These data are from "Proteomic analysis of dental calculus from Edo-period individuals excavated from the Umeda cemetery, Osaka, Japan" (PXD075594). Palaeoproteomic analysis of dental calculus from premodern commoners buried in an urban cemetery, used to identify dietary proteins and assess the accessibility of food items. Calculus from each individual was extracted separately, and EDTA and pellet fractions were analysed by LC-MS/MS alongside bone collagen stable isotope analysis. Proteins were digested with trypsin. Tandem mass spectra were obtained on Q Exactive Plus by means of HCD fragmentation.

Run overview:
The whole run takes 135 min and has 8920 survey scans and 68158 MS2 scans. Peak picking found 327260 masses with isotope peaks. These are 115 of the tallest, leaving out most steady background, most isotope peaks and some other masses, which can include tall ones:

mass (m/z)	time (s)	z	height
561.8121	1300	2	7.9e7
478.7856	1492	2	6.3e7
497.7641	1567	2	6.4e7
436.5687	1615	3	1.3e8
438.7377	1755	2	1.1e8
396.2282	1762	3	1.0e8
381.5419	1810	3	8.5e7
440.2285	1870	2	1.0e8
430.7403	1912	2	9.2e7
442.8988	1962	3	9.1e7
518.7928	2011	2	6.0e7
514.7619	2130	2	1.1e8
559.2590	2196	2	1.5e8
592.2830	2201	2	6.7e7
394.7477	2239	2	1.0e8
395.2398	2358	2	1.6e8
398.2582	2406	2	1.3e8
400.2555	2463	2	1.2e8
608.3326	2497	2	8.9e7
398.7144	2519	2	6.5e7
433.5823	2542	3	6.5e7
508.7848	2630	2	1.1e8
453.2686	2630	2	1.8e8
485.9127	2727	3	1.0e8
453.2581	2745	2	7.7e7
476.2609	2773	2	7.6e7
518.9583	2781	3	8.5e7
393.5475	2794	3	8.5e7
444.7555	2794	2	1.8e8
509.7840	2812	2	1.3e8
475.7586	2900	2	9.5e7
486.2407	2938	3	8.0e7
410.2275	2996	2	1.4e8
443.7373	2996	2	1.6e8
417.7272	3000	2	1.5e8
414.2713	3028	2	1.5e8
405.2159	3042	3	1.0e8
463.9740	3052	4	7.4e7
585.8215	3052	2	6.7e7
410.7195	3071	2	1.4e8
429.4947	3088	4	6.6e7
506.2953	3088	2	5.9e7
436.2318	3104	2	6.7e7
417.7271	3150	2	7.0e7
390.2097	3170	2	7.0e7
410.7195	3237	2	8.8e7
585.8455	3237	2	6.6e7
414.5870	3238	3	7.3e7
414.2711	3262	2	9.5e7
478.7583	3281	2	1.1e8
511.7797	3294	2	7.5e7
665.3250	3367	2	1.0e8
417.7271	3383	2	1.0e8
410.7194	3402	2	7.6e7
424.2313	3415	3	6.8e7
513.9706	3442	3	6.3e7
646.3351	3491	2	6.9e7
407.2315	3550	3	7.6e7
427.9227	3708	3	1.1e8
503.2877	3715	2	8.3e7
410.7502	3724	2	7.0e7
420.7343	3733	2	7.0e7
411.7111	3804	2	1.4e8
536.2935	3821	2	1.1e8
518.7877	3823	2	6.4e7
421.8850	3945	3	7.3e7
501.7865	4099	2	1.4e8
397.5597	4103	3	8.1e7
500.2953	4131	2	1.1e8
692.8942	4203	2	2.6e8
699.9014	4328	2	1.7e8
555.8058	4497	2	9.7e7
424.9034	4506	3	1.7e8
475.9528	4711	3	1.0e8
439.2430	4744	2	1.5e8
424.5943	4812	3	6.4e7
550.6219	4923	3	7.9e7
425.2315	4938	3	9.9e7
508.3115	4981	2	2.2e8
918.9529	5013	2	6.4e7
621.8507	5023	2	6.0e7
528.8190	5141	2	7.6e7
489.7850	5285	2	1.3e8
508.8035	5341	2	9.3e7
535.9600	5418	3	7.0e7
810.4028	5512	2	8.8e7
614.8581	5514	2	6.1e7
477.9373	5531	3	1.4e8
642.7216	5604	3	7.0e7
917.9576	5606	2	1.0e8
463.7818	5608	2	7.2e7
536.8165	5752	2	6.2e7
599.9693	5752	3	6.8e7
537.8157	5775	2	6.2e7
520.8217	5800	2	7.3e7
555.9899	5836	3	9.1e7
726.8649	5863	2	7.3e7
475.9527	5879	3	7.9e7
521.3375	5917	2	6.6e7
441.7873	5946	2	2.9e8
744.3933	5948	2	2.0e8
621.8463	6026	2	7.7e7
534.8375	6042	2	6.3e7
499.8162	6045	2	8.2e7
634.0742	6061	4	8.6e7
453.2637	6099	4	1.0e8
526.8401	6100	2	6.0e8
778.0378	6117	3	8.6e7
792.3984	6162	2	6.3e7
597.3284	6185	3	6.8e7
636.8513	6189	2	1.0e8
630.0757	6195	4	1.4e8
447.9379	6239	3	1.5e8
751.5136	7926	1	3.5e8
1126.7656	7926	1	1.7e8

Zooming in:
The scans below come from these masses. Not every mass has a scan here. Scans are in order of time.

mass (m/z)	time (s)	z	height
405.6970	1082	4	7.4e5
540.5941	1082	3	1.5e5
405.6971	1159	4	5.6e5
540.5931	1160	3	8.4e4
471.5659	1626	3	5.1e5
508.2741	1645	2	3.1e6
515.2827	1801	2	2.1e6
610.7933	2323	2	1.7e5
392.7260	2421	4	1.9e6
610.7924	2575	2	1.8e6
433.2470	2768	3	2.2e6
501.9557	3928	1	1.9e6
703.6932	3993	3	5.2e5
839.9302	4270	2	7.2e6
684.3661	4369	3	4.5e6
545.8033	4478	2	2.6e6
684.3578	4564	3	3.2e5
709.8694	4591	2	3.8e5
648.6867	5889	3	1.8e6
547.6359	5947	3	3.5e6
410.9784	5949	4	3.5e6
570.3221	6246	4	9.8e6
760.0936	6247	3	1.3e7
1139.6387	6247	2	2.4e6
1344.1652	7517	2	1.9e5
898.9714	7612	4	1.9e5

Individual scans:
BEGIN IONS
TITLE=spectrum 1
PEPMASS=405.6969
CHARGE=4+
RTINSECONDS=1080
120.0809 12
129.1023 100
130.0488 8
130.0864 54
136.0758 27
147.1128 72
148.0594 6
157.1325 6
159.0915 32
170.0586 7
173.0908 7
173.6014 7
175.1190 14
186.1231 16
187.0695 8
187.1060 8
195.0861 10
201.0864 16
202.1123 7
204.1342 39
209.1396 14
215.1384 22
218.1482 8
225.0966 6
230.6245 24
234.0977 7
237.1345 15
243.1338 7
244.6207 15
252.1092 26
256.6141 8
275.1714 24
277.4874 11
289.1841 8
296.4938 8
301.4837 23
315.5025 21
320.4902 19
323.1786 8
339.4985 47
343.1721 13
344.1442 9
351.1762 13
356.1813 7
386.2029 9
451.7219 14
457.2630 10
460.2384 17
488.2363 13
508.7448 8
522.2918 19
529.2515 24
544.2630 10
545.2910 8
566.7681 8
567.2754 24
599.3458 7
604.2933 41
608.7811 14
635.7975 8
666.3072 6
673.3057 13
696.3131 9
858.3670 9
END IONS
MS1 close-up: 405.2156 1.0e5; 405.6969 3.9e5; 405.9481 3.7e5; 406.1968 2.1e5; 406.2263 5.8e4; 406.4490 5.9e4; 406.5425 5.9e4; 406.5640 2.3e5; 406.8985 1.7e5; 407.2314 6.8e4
Explained peaks:
mz,ion
147.1128,y1
204.1342,y2
275.1714,y3
604.2933,y6
566.7681,y10^2+
252.1092,b3
351.1762,b4
488.2363,b5
244.6207,b5^2+
508.7448,b9^2+
339.4985,b9^3+
544.2630,b10^2+
608.7811,b11^2+
673.3057,b12^2+
129.1023,y1-18
130.0864,y1-17
186.1231,y2-18
187.1060,y2-17
386.2029,y4-18
234.0977,b3-18
460.2384,a5
173.0908,internal AE-28
187.0695,internal N(+0.98)A
195.0861,internal GH
201.0864,internal AE
209.1396,internal HV-28
237.1345,internal HV
343.1721,internal ARN(+0.98)
529.2515,internal WARN(+0.98)
159.0915,imm W
Best hit: GGHVHWARN(+0.98)AEEAGK, 85%; GGHVHWAR(+0.98)NAEEAGK, 5%
The site of the modification is ambiguous.

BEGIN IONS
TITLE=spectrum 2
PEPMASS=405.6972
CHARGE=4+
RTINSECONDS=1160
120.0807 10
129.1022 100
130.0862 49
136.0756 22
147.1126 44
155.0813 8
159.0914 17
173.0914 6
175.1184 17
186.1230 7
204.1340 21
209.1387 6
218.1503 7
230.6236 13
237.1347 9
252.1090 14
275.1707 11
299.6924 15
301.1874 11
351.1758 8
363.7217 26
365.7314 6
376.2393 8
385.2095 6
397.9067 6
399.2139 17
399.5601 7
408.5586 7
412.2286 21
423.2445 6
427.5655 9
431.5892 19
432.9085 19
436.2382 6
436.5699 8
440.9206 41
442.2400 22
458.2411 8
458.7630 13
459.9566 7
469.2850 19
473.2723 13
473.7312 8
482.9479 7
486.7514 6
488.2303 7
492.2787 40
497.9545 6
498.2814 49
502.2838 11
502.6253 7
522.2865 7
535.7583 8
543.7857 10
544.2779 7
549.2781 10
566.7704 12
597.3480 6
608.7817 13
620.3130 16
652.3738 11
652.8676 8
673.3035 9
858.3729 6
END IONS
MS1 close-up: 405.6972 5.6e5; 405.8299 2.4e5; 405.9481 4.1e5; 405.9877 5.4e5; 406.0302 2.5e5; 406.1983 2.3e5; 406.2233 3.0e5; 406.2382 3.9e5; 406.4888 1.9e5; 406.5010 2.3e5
Same precursor as scan 1. Recurring here: scan 1's b4, b5, b11^2+, b12^2+, y1, y2, y3 and y10^2+.
Explained peaks:
mz,ion
147.1126,y1
204.1340,y2
275.1707,y3
473.7312,y9^2+
566.7704,y10^2+
252.1090,b3
351.1758,b4
488.2303,b5
608.7817,b11^2+
673.3035,b12^2+
129.1022,y1-18
130.0862,y1-17
186.1230,y2-18
159.0914,imm W
Best hit: GGHVHWARN(+0.98)AEEAGK, 95%

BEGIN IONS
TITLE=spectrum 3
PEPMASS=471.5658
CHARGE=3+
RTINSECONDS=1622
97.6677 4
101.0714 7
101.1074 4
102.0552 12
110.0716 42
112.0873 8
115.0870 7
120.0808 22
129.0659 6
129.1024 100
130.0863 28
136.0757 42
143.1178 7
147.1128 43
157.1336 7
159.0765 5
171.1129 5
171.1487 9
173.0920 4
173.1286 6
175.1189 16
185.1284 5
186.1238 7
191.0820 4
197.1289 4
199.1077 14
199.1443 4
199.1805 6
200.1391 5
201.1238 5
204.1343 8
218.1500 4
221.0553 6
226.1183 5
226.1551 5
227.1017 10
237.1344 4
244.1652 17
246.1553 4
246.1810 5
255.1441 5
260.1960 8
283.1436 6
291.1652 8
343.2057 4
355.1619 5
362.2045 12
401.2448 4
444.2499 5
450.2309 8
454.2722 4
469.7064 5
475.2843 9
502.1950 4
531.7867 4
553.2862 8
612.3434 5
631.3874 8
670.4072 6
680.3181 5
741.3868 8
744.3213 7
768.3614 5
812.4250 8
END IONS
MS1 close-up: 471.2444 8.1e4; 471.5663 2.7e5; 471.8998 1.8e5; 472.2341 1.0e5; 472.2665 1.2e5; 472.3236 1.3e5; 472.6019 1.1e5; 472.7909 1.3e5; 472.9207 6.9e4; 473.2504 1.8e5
Explained peaks:
mz,ion
147.1128,y1
204.1343,y2
291.1652,y3
362.2045,y4
475.2843,y5
612.3434,y6
741.3868,y7
812.4250,y8
227.1017,b2
355.1619,b3
502.1950,b4
469.7064,b8^2+
129.1024,y1-18
130.0863,y1-17
186.1238,y2-18
173.0920,y4-17^2+
199.1077,a2
450.2309,p-64^3+
101.0714,imm Q
101.1074,imm K
102.0552,imm E
110.0716,imm H
Best hit: PEQM(+15.99)VAEHIASGK, 99%

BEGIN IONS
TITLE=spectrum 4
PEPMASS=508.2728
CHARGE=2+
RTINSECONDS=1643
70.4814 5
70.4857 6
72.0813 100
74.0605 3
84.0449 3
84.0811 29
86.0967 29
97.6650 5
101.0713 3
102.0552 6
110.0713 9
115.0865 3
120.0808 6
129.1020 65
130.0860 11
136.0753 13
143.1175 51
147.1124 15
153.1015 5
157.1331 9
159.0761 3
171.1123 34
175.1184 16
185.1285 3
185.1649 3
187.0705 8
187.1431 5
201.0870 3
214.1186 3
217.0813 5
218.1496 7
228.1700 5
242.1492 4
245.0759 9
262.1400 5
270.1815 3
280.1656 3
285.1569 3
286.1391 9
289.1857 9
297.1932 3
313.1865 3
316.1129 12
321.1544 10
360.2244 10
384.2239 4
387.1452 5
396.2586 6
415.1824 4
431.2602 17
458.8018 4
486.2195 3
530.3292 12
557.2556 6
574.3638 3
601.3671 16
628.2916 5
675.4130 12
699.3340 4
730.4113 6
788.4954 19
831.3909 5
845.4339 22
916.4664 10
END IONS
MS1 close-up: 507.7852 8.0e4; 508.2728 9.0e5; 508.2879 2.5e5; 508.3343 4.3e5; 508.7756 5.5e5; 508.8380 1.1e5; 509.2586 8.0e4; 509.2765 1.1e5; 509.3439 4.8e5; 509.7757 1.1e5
Explained peaks:
mz,ion
147.1124,y1
218.1496,y2
289.1857,y3
360.2244,y4
431.2602,y5
530.3292,y6
601.3671,y7
730.4113,y8
845.4339,y9
916.4664,y10
171.1123,b2
286.1391,b3
415.1824,b4
486.2195,b5
129.1020,y1-18
130.0860,y1-17
153.1015,b2-18
143.1175,a2
159.0761,internal AD-28
187.0705,internal AD
201.0870,internal EA
214.1186,internal AAA
217.0813,internal DE-28
242.1492,internal AVA
245.0759,internal DE
285.1569,internal AAAA
313.1865,internal AVAA
316.1129,internal ADE
72.0813,imm V
84.0449,imm E-18
84.0811,imm K-17
102.0552,imm E
Best hit: VADEAVAAAAK, 99%

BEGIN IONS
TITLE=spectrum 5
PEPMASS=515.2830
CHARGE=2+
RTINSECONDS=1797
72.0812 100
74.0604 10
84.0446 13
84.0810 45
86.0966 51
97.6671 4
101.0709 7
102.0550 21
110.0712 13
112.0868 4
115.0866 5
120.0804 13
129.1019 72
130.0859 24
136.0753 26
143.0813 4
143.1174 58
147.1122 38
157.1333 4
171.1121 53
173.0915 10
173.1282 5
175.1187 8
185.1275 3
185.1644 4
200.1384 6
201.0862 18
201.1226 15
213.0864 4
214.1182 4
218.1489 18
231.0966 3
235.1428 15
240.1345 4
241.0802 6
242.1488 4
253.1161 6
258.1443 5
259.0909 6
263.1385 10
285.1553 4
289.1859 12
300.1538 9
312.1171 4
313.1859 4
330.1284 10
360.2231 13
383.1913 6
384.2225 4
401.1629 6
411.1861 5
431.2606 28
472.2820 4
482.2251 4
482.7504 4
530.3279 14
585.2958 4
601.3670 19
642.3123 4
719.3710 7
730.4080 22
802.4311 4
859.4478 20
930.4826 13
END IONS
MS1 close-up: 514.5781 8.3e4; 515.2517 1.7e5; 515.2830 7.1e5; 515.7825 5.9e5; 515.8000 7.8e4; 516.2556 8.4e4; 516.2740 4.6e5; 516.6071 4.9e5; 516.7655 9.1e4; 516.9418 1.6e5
Explained peaks: -
Best hit: no confident match

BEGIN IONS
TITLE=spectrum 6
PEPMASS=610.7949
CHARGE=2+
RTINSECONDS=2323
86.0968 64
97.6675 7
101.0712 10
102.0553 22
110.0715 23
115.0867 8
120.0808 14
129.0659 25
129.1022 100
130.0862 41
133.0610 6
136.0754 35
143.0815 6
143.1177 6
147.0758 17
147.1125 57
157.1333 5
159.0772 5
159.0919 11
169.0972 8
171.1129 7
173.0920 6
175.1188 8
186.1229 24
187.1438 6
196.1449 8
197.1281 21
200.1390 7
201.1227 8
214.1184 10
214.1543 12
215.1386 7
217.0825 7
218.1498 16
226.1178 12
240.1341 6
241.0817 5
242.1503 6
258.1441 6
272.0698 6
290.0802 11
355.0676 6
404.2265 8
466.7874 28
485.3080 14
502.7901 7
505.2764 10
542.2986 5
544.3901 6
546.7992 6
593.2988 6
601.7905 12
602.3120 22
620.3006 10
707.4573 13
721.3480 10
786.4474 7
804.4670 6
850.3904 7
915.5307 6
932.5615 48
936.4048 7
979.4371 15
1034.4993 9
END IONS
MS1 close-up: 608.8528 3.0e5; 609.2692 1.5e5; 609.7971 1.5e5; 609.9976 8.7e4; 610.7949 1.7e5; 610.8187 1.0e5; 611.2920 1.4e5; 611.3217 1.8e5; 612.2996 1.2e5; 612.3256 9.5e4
Explained peaks:
mz,ion
147.1125,y1
218.1498,y2
404.2265,y3
505.2764,y4
620.3006,y5
721.3480,y6
850.3904,y7
979.4371,y8
242.1503,b2
129.1022,y1-18
130.0862,y1-17
200.1390,y2-18
201.1227,y2-17
101.0712,a1
214.1543,a2
601.7905,p-18^2+
86.0968,imm L/I
102.0553,imm E
159.0919,imm W
Best hit: QIEETDTWAK, 99%

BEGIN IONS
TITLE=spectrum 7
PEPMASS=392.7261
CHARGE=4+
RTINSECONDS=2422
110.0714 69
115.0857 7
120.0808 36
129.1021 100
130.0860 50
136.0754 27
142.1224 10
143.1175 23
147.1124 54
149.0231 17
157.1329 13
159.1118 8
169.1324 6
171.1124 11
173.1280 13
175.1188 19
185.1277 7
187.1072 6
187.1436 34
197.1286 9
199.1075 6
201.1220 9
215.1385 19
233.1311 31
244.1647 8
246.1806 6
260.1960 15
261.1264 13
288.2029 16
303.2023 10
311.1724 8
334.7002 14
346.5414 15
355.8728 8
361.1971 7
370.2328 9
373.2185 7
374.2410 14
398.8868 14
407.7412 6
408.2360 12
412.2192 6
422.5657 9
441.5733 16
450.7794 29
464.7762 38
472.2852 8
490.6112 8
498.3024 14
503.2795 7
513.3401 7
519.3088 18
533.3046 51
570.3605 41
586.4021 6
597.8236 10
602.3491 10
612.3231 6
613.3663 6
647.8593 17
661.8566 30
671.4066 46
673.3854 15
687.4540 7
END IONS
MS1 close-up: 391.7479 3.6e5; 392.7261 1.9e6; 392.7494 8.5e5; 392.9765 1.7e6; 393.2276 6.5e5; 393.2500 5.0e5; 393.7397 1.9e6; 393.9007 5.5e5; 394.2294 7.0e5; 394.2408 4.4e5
Explained peaks:
mz,ion
147.1124,y1
246.1806,y2
303.2023,y3
374.2410,y4
503.2795,y5
334.7002,b7^2+
408.2360,b8^2+
464.7762,b9^2+
533.3046,b10^2+
355.8728,b10^3+
597.8236,b11^2+
398.8868,b11^3+
422.5657,b12^3+
661.8566,b13^2+
441.5733,b13^3+
130.0860,y1-17
129.1021,a2
110.0714,imm H
120.0808,imm F
Best hit: VGRGAARFLHEAGVK, 99%

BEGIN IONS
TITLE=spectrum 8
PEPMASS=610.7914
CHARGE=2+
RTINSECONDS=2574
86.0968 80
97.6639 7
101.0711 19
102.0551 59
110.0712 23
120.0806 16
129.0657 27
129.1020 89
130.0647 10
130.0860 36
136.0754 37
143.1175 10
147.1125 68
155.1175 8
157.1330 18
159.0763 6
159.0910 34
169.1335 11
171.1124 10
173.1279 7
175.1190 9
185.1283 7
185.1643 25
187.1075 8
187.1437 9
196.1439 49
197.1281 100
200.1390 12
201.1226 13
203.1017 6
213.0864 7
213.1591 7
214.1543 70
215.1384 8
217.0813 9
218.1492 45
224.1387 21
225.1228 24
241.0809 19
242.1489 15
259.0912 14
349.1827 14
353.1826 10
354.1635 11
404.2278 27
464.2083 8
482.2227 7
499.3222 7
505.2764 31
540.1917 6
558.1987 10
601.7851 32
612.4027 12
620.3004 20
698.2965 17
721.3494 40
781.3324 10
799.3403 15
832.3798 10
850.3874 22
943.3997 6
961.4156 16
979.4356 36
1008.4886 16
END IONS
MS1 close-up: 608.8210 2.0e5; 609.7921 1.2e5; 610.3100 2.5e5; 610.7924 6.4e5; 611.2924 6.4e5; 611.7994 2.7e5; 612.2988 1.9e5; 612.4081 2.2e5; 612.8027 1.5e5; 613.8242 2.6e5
The same precursor as scan 6, but 4 min later. The peaks in common include that scan's y1, y2, y3, y4, y5, y6, y7 and y8.
Explained peaks:
mz,ion
147.1125,y1
218.1492,y2
404.2278,y3
505.2764,y4
620.3004,y5
721.3494,y6
850.3874,y7
979.4356,y8
242.1489,b2
129.1020,y1-18
130.0860,y1-17
200.1390,y2-18
201.1226,y2-17
832.3798,y7-18
961.4156,y8-18
224.1387,b2-18
225.1228,b2-17
353.1826,b3-18
354.1635,b3-17
482.2227,b4-18
698.2965,b6-18
799.3403,b7-18
101.0711,a1
214.1543,a2
601.7851,p-18^2+
217.0813,internal TD
241.0809,internal EE-18
259.0912,internal EE
86.0968,imm L/I
102.0551,imm E
159.0910,imm W
Best hit: QIEETDTWAK, 99%

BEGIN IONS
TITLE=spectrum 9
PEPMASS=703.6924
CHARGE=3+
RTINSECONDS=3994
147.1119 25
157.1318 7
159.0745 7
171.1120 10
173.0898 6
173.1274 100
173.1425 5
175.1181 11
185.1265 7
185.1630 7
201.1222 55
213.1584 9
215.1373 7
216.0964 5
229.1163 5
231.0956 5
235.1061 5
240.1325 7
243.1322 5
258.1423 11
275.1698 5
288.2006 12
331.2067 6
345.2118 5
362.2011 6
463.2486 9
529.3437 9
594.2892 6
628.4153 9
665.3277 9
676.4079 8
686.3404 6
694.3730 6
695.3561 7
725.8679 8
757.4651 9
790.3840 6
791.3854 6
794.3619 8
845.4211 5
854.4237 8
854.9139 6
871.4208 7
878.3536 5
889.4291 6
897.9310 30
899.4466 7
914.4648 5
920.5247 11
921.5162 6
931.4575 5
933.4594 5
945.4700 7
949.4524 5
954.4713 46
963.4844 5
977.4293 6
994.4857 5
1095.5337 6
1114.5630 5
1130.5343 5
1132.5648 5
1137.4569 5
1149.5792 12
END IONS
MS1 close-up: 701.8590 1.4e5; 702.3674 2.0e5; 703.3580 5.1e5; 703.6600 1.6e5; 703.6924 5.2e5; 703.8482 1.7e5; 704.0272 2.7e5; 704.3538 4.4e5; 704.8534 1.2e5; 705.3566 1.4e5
Explained peaks:
mz,ion
147.1119,y1
275.1698,y2
362.2011,y3
463.2486,y4
594.2892,y5
665.3277,y6
794.3619,y7
994.4857,y9
1095.5337,y10
725.8679,y13^2+
790.3840,y14^2+
854.4237,y15^2+
897.9310,y16^2+
954.4713,y17^2+
201.1222,b2
1114.5630,b10
258.1423,y2-17
173.0898,y3-17^2+
889.4291,y8-18
845.4211,y15-18^2+
945.4700,y17-18^2+
173.1274,a2
185.1630,internal VL-28
213.1584,internal VL
215.1373,internal LE-28
216.0964,internal SQ
243.1322,internal LE
Best hit: TVLSQEQRATSLEAMTSQK picked at isotope +1, 99%

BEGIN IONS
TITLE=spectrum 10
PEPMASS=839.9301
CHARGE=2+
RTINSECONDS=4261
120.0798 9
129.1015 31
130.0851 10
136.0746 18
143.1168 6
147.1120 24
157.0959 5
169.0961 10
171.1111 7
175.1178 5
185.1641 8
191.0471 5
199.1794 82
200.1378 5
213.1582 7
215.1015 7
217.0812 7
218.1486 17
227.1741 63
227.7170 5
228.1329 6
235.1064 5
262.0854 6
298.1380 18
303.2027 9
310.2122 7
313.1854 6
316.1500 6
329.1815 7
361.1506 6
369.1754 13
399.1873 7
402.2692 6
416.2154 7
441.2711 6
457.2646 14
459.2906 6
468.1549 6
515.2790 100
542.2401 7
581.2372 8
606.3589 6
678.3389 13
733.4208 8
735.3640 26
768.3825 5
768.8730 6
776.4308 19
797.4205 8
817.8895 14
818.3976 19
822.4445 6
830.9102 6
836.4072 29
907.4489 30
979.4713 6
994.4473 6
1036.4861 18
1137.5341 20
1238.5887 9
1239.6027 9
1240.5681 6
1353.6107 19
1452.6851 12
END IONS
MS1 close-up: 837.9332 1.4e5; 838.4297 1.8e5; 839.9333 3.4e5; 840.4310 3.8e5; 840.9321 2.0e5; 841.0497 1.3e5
Explained peaks:
mz,ion
147.1120,y1
218.1486,y2
515.2790,y5
678.3389,y6
735.3640,y7
836.4072,y8
907.4489,y9
1036.4861,y10
1137.5341,y11
1238.5887,y12
1353.6107,y13
1452.6851,y14
227.1741,b2
441.2711,b4
129.1015,y1-18
130.0851,y1-17
200.1378,y2-18
329.1815,y3-18
818.3976,y8-18
199.1794,a2
830.9102,p-18^2+
169.0961,internal PA
185.1641,internal IV-28
213.1582,internal IV
215.1015,internal VD
217.0812,internal DT
298.1380,internal PAE
316.1500,internal VDT
369.1754,internal PAEA
136.0746,imm Y
1239.6027,y12 13C
Best hit: LIVDTTEATGYPAEAK, 99%

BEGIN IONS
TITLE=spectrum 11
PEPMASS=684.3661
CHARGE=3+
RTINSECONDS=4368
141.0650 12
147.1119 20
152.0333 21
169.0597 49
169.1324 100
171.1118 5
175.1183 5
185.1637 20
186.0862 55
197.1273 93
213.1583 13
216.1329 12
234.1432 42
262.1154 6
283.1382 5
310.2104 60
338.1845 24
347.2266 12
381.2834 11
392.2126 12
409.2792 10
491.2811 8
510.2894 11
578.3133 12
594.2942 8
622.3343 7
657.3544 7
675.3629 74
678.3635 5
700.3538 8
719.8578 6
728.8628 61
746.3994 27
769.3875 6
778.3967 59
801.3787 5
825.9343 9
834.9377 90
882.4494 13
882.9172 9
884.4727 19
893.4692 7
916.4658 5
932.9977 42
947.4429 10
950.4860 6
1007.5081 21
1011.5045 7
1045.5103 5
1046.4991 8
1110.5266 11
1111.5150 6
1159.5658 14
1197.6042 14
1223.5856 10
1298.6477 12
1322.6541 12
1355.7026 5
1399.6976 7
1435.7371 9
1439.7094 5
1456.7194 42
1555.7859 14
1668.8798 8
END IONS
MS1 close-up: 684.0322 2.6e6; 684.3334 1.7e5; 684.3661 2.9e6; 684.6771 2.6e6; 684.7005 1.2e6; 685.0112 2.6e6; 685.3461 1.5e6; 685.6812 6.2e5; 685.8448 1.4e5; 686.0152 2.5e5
Explained peaks:
mz,ion
147.1119,y1
234.1432,y2
347.2266,y3
510.2894,y4
1011.5045,y8
1197.6042,y10
1298.6477,y11
1399.6976,y12
700.3538,y12^2+
1456.7194,y13
728.8628,y13^2+
1555.7859,y14
778.3967,y14^2+
1668.8798,y15
834.9377,y15^2+
884.4727,y16^2+
932.9977,y17^2+
622.3343,y17^3+
186.0862,b2
283.1382,b3
216.1329,y2-18
719.8578,y13-18^2+
769.3875,y14-18^2+
825.9343,y15-18^2+
169.0597,b2-17
169.1324,internal PV-28
185.1637,internal VL-28
197.1273,internal PV
213.1583,internal VL
310.2104,internal PVL
409.2792,internal PVLV
Best hit: GQPVLVGTTSVERSEYLSK picked at isotope +1, 99%

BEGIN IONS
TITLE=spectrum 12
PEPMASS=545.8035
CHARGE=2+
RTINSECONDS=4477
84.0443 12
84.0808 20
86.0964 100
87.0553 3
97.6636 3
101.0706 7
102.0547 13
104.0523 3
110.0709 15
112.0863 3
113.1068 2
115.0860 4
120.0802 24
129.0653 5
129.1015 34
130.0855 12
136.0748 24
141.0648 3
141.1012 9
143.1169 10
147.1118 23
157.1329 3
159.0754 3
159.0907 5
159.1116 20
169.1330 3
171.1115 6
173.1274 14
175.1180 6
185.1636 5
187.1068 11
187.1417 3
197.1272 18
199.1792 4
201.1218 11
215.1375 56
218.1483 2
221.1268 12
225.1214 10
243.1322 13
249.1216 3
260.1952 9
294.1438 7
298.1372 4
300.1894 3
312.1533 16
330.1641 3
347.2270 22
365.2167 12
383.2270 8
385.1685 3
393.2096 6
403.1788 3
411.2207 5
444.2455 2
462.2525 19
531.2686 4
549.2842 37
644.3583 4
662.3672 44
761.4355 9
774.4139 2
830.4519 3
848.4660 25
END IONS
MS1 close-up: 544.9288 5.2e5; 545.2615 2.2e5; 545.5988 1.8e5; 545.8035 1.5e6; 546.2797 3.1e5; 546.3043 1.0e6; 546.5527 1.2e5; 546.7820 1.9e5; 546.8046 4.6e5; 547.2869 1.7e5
Explained peaks:
mz,ion
147.1118,y1
260.1952,y2
347.2270,y3
462.2525,y4
549.2842,y5
662.3672,y6
761.4355,y7
848.4660,y8
243.1322,b2
330.1641,b3
129.1015,y1-18
130.0855,y1-17
444.2455,y4-18
531.2686,y5-18
644.3583,y6-18
830.4519,y8-18
225.1214,b2-18
312.1533,b3-18
411.2207,b4-18
102.0547,a1
215.1375,a2
159.1116,internal SV-28
173.1274,internal LS-28
187.1068,internal SV
201.1218,internal LS
300.1894,internal LSV
403.1788,internal LSDS
84.0443,imm E-18
84.0808,imm K-17
86.0964,imm L/I
Best hit: ELSVLSDSLK, 99%

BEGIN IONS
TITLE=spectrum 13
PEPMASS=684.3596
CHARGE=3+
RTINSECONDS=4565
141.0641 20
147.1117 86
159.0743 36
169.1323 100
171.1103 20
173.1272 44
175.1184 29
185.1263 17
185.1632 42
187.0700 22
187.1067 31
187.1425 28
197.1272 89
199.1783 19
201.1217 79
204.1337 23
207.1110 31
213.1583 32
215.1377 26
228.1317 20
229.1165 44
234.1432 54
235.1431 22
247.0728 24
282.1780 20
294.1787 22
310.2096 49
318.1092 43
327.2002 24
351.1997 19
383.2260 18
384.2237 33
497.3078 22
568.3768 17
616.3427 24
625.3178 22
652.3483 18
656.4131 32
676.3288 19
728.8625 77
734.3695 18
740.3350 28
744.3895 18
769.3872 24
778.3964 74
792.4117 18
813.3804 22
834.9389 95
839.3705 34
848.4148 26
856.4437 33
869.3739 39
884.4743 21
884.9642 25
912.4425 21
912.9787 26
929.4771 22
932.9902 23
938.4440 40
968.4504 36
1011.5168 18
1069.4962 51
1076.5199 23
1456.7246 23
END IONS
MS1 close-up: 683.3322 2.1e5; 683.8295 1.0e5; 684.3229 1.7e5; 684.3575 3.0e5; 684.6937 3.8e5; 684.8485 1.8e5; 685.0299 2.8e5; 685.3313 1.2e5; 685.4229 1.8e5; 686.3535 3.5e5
Explained peaks:
mz,ion
147.1117,y1
234.1432,y2
1456.7246,y13
728.8625,y13^2+
778.3964,y14^2+
834.9389,y15^2+
884.4743,y16^2+
932.9902,y17^2+
187.0700,b2
769.3872,y14-18^2+
159.0743,a2
310.2096,internal PVL
Best hit: GQ(+0.98)PVLVGTTSVERSEYLSK, 90%

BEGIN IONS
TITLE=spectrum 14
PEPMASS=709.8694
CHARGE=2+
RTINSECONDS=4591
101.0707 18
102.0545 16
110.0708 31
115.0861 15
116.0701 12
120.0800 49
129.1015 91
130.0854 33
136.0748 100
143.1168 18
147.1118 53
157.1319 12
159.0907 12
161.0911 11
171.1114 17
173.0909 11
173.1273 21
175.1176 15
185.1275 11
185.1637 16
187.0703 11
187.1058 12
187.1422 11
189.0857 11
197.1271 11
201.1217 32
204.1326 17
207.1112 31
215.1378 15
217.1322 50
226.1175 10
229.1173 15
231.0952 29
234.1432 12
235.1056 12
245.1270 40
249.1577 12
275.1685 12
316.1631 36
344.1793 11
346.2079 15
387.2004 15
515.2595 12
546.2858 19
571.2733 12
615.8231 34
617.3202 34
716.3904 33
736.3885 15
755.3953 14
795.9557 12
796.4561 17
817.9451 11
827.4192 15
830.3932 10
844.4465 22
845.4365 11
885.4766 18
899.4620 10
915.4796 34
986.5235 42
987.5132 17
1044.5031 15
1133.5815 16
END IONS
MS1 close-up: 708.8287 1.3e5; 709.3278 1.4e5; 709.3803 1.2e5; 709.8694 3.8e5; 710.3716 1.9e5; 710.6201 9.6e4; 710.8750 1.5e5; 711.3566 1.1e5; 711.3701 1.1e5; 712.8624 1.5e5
Explained peaks:
mz,ion
147.1118,y1
204.1326,y2
275.1685,y3
346.2079,y4
546.2858,y6
617.3202,y7
716.3904,y8
844.4465,y9
915.4796,y10
986.5235,y11
1133.5815,y12
615.8231,y13^2+
189.0857,b2
129.1015,y1-18
130.0854,y1-17
187.1058,y2-17
827.4192,y9-17
161.0911,a2
316.1631,internal PFA
387.2004,internal PFAA
515.2595,internal PFAAQ
101.0707,imm Q
102.0545,imm E
120.0800,imm F
Best hit: STPFAAQVAAEAAGK, 99%

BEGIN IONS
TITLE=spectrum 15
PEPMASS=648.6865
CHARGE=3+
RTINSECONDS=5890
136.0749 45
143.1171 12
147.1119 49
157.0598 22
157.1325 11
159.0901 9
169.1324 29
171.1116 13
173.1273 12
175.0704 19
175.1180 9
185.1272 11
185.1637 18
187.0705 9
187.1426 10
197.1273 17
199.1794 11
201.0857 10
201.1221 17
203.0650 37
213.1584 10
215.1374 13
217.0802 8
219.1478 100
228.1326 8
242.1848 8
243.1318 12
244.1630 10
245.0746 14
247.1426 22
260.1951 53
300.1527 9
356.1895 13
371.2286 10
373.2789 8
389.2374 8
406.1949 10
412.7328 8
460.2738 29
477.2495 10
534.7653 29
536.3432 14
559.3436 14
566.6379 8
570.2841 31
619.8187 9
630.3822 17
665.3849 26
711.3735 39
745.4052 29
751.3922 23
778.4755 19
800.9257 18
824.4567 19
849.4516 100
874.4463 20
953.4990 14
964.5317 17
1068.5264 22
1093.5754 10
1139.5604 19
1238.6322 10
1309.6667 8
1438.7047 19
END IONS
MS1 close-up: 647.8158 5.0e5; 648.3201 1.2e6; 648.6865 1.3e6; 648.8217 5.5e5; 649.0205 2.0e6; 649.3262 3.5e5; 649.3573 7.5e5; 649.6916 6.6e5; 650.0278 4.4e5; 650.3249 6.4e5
Explained peaks: -
Best hit: no confident match

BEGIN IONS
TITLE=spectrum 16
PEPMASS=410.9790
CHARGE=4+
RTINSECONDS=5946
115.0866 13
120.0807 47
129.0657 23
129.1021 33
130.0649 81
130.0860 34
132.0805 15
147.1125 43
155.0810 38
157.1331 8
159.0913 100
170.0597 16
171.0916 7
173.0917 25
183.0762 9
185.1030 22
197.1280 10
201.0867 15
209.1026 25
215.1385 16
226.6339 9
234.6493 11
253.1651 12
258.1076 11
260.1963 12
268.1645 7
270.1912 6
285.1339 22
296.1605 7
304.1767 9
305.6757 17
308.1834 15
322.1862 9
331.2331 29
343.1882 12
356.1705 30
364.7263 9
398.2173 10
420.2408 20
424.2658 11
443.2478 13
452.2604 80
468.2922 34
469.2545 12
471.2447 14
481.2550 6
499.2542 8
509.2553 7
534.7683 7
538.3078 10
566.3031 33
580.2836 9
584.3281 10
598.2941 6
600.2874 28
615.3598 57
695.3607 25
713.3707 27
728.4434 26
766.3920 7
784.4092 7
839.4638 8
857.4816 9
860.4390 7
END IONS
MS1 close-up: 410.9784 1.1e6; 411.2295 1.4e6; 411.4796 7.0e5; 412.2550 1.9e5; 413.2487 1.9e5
Explained peaks:
mz,ion
147.1125,y1
260.1963,y2
331.2331,y3
468.2922,y4
234.6493,y4^2+
615.3598,y5
308.1834,y5^2+
728.4434,y6
364.7263,y6^2+
857.4816,y7
443.2478,y11^3+
201.0867,b2
713.3707,b6
784.4092,b7
129.1021,y1-18
130.0860,y1-17
420.2408,y7-18^2+
183.0762,b2-18
296.1605,b3-18
452.2604,b4-18
226.6339,b4-18^2+
695.3607,b6-18
766.3920,b7-18
173.0917,a2
129.0657,internal GA
209.1026,internal HA
258.1076,internal GAE
270.1912,internal LR
285.1339,internal FH
322.1862,internal HAL
343.1882,internal RW
356.1705,internal FHA
398.2173,internal IFH
469.2545,internal IFHA
471.2447,internal RWGA
120.0807,imm F
159.0913,imm W
Best hit: EALRWGAEIFHALK, 99%

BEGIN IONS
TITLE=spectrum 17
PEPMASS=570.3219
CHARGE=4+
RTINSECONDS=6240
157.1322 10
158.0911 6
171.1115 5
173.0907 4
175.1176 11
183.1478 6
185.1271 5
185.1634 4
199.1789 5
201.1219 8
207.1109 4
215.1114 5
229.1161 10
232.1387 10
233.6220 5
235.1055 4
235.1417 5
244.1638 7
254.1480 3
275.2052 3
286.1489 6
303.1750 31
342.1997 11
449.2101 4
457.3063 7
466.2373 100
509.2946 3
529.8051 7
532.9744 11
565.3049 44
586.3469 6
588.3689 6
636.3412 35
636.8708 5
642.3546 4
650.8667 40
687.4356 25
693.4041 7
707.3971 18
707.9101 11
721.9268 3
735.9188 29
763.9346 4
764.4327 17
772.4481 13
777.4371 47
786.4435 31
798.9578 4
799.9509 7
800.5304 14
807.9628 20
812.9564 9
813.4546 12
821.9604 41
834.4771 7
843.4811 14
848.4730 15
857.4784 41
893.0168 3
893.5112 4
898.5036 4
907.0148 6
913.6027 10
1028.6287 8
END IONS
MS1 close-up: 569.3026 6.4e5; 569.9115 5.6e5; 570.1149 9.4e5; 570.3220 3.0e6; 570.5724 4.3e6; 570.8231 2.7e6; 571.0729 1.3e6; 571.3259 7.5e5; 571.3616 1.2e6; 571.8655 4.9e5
Explained peaks:
mz,ion
175.1176,y1
232.1387,y2
303.1750,y3
466.2373,y4
233.6220,y4^2+
565.3049,y5
636.3412,y6
529.8051,b8^2+
586.3469,b9^2+
650.8667,b10^2+
735.9188,b12^2+
786.4435,b13^2+
821.9604,b14^2+
857.4784,b15^2+
907.0148,b16^2+
158.0911,y1-17
215.1114,y2-17
286.1489,y3-17
449.2101,y4-17
642.3546,b10-17^2+
777.4371,b13-18^2+
812.9564,b14-18^2+
813.4546,b14-17^2+
848.4730,b15-18^2+
898.5036,b16-17^2+
171.1115,internal LG
173.0907,internal TA
207.1109,internal YA-28
235.1055,internal YA
Best hit: YNRLLRIELELGTAAVYAGR, 99%

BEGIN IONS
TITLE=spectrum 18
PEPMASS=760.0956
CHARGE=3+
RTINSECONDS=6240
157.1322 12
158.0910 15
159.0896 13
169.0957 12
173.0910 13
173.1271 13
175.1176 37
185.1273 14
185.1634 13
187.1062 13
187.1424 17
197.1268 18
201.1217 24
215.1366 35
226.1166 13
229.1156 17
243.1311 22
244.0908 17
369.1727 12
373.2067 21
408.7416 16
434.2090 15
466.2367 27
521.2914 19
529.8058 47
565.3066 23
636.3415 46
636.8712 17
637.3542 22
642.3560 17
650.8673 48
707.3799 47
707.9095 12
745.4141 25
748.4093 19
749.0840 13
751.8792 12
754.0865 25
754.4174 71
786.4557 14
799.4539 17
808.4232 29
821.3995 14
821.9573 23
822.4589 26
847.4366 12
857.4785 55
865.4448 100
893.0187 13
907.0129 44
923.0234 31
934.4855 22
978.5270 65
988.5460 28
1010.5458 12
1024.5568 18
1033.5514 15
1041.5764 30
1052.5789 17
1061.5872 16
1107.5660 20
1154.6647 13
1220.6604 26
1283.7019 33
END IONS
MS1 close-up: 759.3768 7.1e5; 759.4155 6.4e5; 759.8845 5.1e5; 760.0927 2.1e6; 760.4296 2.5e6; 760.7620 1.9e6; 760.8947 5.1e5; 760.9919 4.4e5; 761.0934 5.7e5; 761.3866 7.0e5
Same neutral mass as scan 17, at another charge and at about the same time. The peaks in common include that scan's b10^2+, b14^2+, b15^2+, b16^2+, y1, y4, y5 and y6.
Explained peaks:
mz,ion
175.1176,y1
466.2367,y4
565.3066,y5
636.3415,y6
707.3799,y7
808.4232,y8
865.4448,y9
978.5270,y10
1107.5660,y11
1220.6604,y12
923.0234,y17^2+
434.2090,b3
408.7416,b6^2+
529.8058,b8^2+
650.8673,b10^2+
821.9573,b14^2+
857.4785,b15^2+
907.0129,b16^2+
988.5460,b17^2+
1052.5789,b19^2+
158.0910,y1-17
847.4366,y9-18
799.4539,b6-17
1041.5764,b8-17
521.2914,b8-17^2+
1154.6647,b9-17
1283.7019,b10-17
642.3560,b10-17^2+
754.0865,p-18^3+
754.4174,p-17^3+
173.0910,internal TA
215.1366,internal IE-28
243.1311,internal IE
822.4589,b14^2+ 13C
Best hit: YNRLLRIELELGTAAVYAGR, 99%

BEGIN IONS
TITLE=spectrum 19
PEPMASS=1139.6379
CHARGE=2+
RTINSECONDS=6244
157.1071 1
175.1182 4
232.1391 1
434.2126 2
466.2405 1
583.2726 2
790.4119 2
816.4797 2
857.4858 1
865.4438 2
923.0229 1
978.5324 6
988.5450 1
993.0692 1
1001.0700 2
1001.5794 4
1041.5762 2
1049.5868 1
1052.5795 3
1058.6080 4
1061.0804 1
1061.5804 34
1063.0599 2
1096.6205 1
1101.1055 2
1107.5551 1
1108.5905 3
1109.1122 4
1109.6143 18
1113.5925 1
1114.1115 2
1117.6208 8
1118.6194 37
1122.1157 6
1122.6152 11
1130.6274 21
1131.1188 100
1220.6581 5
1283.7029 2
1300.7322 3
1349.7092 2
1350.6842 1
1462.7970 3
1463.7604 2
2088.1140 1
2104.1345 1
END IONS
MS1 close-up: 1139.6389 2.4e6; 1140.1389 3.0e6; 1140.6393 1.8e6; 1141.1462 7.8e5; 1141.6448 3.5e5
The same neutral mass as scan 17, in a different charge state and at about the same time. The peaks in common include that scan's b15^2+, y1, y2 and y4.
Explained peaks:
mz,ion
175.1182,y1
232.1391,y2
466.2405,y4
865.4438,y9
978.5324,y10
1220.6581,y12
1349.7092,y13
1462.7970,y14
923.0229,y17^2+
1001.0700,y18^2+
434.2126,b3
816.4797,b6
1058.6080,b8
1300.7322,b10
857.4858,b15^2+
988.5450,b17^2+
2104.1345,b19
1052.5795,b19^2+
157.1071,y1-18
790.4119,y8-18
1049.5868,y19-17^2+
1041.5762,b8-17
1283.7029,b10-17
1130.6274,p-18^2+
1131.1188,p-17^2+
1001.5794,y18^2+ 13C
Best hit: YNRLLRIELELGTAAVYAGR, 99%

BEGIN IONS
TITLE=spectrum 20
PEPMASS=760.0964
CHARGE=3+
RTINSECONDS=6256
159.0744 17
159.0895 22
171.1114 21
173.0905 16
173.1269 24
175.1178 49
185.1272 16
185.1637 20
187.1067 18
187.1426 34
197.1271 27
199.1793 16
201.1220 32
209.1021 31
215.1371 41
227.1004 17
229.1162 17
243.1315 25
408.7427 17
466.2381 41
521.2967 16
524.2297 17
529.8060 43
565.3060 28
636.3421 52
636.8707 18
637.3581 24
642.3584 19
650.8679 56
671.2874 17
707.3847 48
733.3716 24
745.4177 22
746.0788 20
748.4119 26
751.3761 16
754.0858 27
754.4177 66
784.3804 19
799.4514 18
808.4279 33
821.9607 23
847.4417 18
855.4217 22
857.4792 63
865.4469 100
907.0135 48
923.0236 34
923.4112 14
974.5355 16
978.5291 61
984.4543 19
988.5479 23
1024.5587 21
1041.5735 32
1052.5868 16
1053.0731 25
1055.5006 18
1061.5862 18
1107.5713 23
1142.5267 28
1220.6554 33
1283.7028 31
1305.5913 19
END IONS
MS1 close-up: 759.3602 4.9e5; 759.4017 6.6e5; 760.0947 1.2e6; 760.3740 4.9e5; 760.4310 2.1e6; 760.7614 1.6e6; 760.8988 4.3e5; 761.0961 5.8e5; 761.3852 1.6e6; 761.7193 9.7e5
Same precursor as scan 18 and at about the same time. The peaks in common include scan 18's y6, y7, y8, y9, y10, y11, y12 and y17^2+.
Explained peaks:
mz,ion
175.1178,y1
466.2381,y4
565.3060,y5
636.3421,y6
707.3847,y7
808.4279,y8
865.4469,y9
978.5291,y10
1107.5713,y11
1220.6554,y12
923.0236,y17^2+
408.7427,b6^2+
529.8060,b8^2+
650.8679,b10^2+
821.9607,b14^2+
857.4792,b15^2+
907.0135,b16^2+
988.5479,b17^2+
847.4417,y9-18
799.4514,b6-17
1041.5735,b8-17
521.2967,b8-17^2+
1283.7028,b10-17
642.3584,b10-17^2+
754.0858,p-18^3+
754.4177,p-17^3+
159.0744,internal GT
171.1114,internal LG
173.0905,internal TA
215.1371,internal IE-28
243.1315,internal IE
Best hit: YNRLLRIELELGTAAVYAGR, 99%

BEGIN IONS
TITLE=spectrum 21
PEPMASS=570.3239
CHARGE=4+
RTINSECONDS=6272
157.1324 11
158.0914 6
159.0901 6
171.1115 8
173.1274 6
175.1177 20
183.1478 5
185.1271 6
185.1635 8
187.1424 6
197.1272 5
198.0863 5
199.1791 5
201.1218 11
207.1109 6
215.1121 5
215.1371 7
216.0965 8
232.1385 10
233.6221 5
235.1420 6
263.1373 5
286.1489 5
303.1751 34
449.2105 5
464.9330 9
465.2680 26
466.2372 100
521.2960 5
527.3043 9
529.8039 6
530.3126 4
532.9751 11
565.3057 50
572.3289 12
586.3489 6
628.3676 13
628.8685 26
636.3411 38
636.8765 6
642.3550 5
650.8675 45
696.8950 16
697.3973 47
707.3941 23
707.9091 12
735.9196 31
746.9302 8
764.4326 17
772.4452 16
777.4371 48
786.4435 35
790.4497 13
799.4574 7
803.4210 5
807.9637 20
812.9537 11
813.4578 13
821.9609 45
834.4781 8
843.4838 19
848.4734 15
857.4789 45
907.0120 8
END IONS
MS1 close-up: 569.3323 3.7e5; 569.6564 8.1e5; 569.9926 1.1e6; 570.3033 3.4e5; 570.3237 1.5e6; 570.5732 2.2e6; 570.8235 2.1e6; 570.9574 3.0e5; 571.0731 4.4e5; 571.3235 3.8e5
Same neutral mass as scan 20, at another charge and at about the same time. Recurring here: scan 20's b10^2+, b14^2+, b15^2+, b16^2+, y1, y4, y5 and y6.
Explained peaks:
mz,ion
175.1177,y1
232.1385,y2
303.1751,y3
466.2372,y4
233.6221,y4^2+
565.3057,y5
636.3411,y6
529.8039,b8^2+
586.3489,b9^2+
650.8675,b10^2+
735.9196,b12^2+
786.4435,b13^2+
821.9609,b14^2+
857.4789,b15^2+
907.0120,b16^2+
158.0914,y1-17
215.1121,y2-17
286.1489,y3-17
449.2105,y4-17
799.4574,b6-17
521.2960,b8-17^2+
642.3550,b10-17^2+
777.4371,b13-18^2+
812.9537,b14-18^2+
848.4734,b15-18^2+
171.1115,internal LG
235.1420,internal VY-28
263.1373,internal VY
813.4578,b14-18^2+ 13C
Best hit: YNRLLRIELELGTAAVYAGR, 99%

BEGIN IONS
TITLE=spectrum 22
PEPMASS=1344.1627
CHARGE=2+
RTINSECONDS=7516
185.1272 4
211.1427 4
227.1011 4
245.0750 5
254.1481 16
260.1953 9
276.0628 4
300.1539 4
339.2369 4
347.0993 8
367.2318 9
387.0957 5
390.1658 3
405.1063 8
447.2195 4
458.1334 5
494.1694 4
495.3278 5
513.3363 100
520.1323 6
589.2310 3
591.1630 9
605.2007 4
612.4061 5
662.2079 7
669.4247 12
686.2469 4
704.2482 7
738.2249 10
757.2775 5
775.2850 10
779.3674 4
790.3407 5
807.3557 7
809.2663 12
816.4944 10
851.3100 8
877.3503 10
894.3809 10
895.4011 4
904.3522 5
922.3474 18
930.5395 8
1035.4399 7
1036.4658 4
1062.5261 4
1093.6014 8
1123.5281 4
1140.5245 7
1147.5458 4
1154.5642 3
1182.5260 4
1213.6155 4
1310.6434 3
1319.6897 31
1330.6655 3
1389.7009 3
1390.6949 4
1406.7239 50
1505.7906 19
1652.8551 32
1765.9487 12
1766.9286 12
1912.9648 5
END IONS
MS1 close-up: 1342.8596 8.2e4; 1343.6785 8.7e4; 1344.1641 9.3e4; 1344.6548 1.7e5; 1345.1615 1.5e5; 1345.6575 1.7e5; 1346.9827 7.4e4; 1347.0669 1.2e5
Explained peaks:
mz,ion
260.1953,y2
513.3363,y5
612.4061,y6
669.4247,y7
816.4944,y8
930.5395,y9
1093.6014,y10
1319.6897,y12
1406.7239,y13
1505.7906,y14
1652.8551,y15
1765.9487,y16
185.1272,b2
300.1539,b3
589.2310,b5
704.2482,b6
775.2850,b7
922.3474,b8
1035.4399,b9
1389.7009,y13-17
686.2469,b6-18
757.2775,b7-18
904.3522,b8-18
227.1011,internal PE
245.0750,internal DE
254.1481,internal GVP
276.0628,internal C(+57.02)D
347.0993,internal C(+57.02)DA
367.2318,internal PGVL
387.0957,internal DEC(+57.02)-18
390.1658,internal PEY
405.1063,internal DEC(+57.02)
447.2195,internal DAFI
494.1694,internal C(+57.02)DAF
520.1323,internal DEC(+57.02)D
1390.6949,y13-17 13C
Best hit: AIDEC(+57.02)DAFIFVSPEYNFGVPGVLK, 99%

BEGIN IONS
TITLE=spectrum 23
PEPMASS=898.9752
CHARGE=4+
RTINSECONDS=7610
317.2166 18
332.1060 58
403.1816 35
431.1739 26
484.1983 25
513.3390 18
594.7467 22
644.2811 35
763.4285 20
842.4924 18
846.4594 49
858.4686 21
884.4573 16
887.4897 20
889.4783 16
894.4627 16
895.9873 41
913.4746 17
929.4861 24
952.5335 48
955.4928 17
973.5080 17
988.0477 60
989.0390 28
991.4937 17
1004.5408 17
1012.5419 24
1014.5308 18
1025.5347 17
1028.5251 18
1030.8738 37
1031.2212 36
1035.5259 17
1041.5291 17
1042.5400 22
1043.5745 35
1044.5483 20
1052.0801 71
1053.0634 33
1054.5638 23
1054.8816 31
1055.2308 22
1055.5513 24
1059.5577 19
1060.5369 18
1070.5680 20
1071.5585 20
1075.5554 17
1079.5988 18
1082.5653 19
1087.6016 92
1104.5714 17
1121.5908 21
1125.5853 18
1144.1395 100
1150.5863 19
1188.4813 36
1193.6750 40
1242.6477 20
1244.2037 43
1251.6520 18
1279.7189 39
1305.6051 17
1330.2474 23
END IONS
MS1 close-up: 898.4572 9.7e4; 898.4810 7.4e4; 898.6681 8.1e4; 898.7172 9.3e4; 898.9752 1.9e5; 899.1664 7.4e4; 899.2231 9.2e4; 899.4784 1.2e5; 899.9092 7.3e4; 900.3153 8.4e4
Explained peaks:
mz,ion
317.2166,y3
513.3390,y5
858.4686,y9
929.4861,y10
846.4594,y17^2+
895.9873,y18^2+
952.5335,y19^2+
988.0477,y20^2+
1052.0801,y21^2+
1087.6016,y22^2+
1144.1395,y23^2+
1193.6750,y24^2+
1244.2037,y25^2+
1279.7189,y26^2+
1330.2474,y27^2+
1030.8738,y32^3+
1054.5638,y33^3+
332.1060,b3
431.1739,b4
1082.5653,y12-17
887.4897,y18-17^2+
1043.5745,y21-17^2+
484.1983,b5-18
1188.4813,b13-18
403.1816,a4
894.4627,p-17^4+
Best hit: TN(+0.98)DVAGDGTTTATVLAQALVHEGLRAVASGSNPVGLK picked at isotope +1, 90%

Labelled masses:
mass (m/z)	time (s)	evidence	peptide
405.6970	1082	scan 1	GGHVHWARN(+0.98)AEEAGK (site uncertain)
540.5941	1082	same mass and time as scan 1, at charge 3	GGHVHWARN(+0.98)AEEAGK (site uncertain)
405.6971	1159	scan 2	GGHVHWARN(+0.98)AEEAGK
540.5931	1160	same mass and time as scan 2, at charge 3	GGHVHWARN(+0.98)AEEAGK
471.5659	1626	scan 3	PEQM(+15.99)VAEHIASGK
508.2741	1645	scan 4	VADEAVAAAAK
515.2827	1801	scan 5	unlabelled
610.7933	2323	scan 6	QIEETDTWAK
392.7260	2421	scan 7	VGRGAARFLHEAGVK
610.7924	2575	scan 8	QIEETDTWAK
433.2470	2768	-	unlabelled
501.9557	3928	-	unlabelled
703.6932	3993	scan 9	TVLSQEQRATSLEAMTSQK picked at isotope +1
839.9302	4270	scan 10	LIVDTTEATGYPAEAK
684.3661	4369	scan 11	GQPVLVGTTSVERSEYLSK picked at isotope +1
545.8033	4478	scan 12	ELSVLSDSLK
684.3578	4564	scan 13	GQ(+0.98)PVLVGTTSVERSEYLSK
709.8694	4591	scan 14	STPFAAQVAAEAAGK
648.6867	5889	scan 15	unlabelled
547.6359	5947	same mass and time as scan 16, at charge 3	EALRWGAEIFHALK
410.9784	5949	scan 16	EALRWGAEIFHALK
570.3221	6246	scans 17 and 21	YNRLLRIELELGTAAVYAGR
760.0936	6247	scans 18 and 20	YNRLLRIELELGTAAVYAGR
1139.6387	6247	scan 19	YNRLLRIELELGTAAVYAGR
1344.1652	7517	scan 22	AIDEC(+57.02)DAFIFVSPEYNFGVPGVLK
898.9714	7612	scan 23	TN(+0.98)DVAGDGTTTATVLAQALVHEGLRAVASGSNPVGLK picked at isotope +1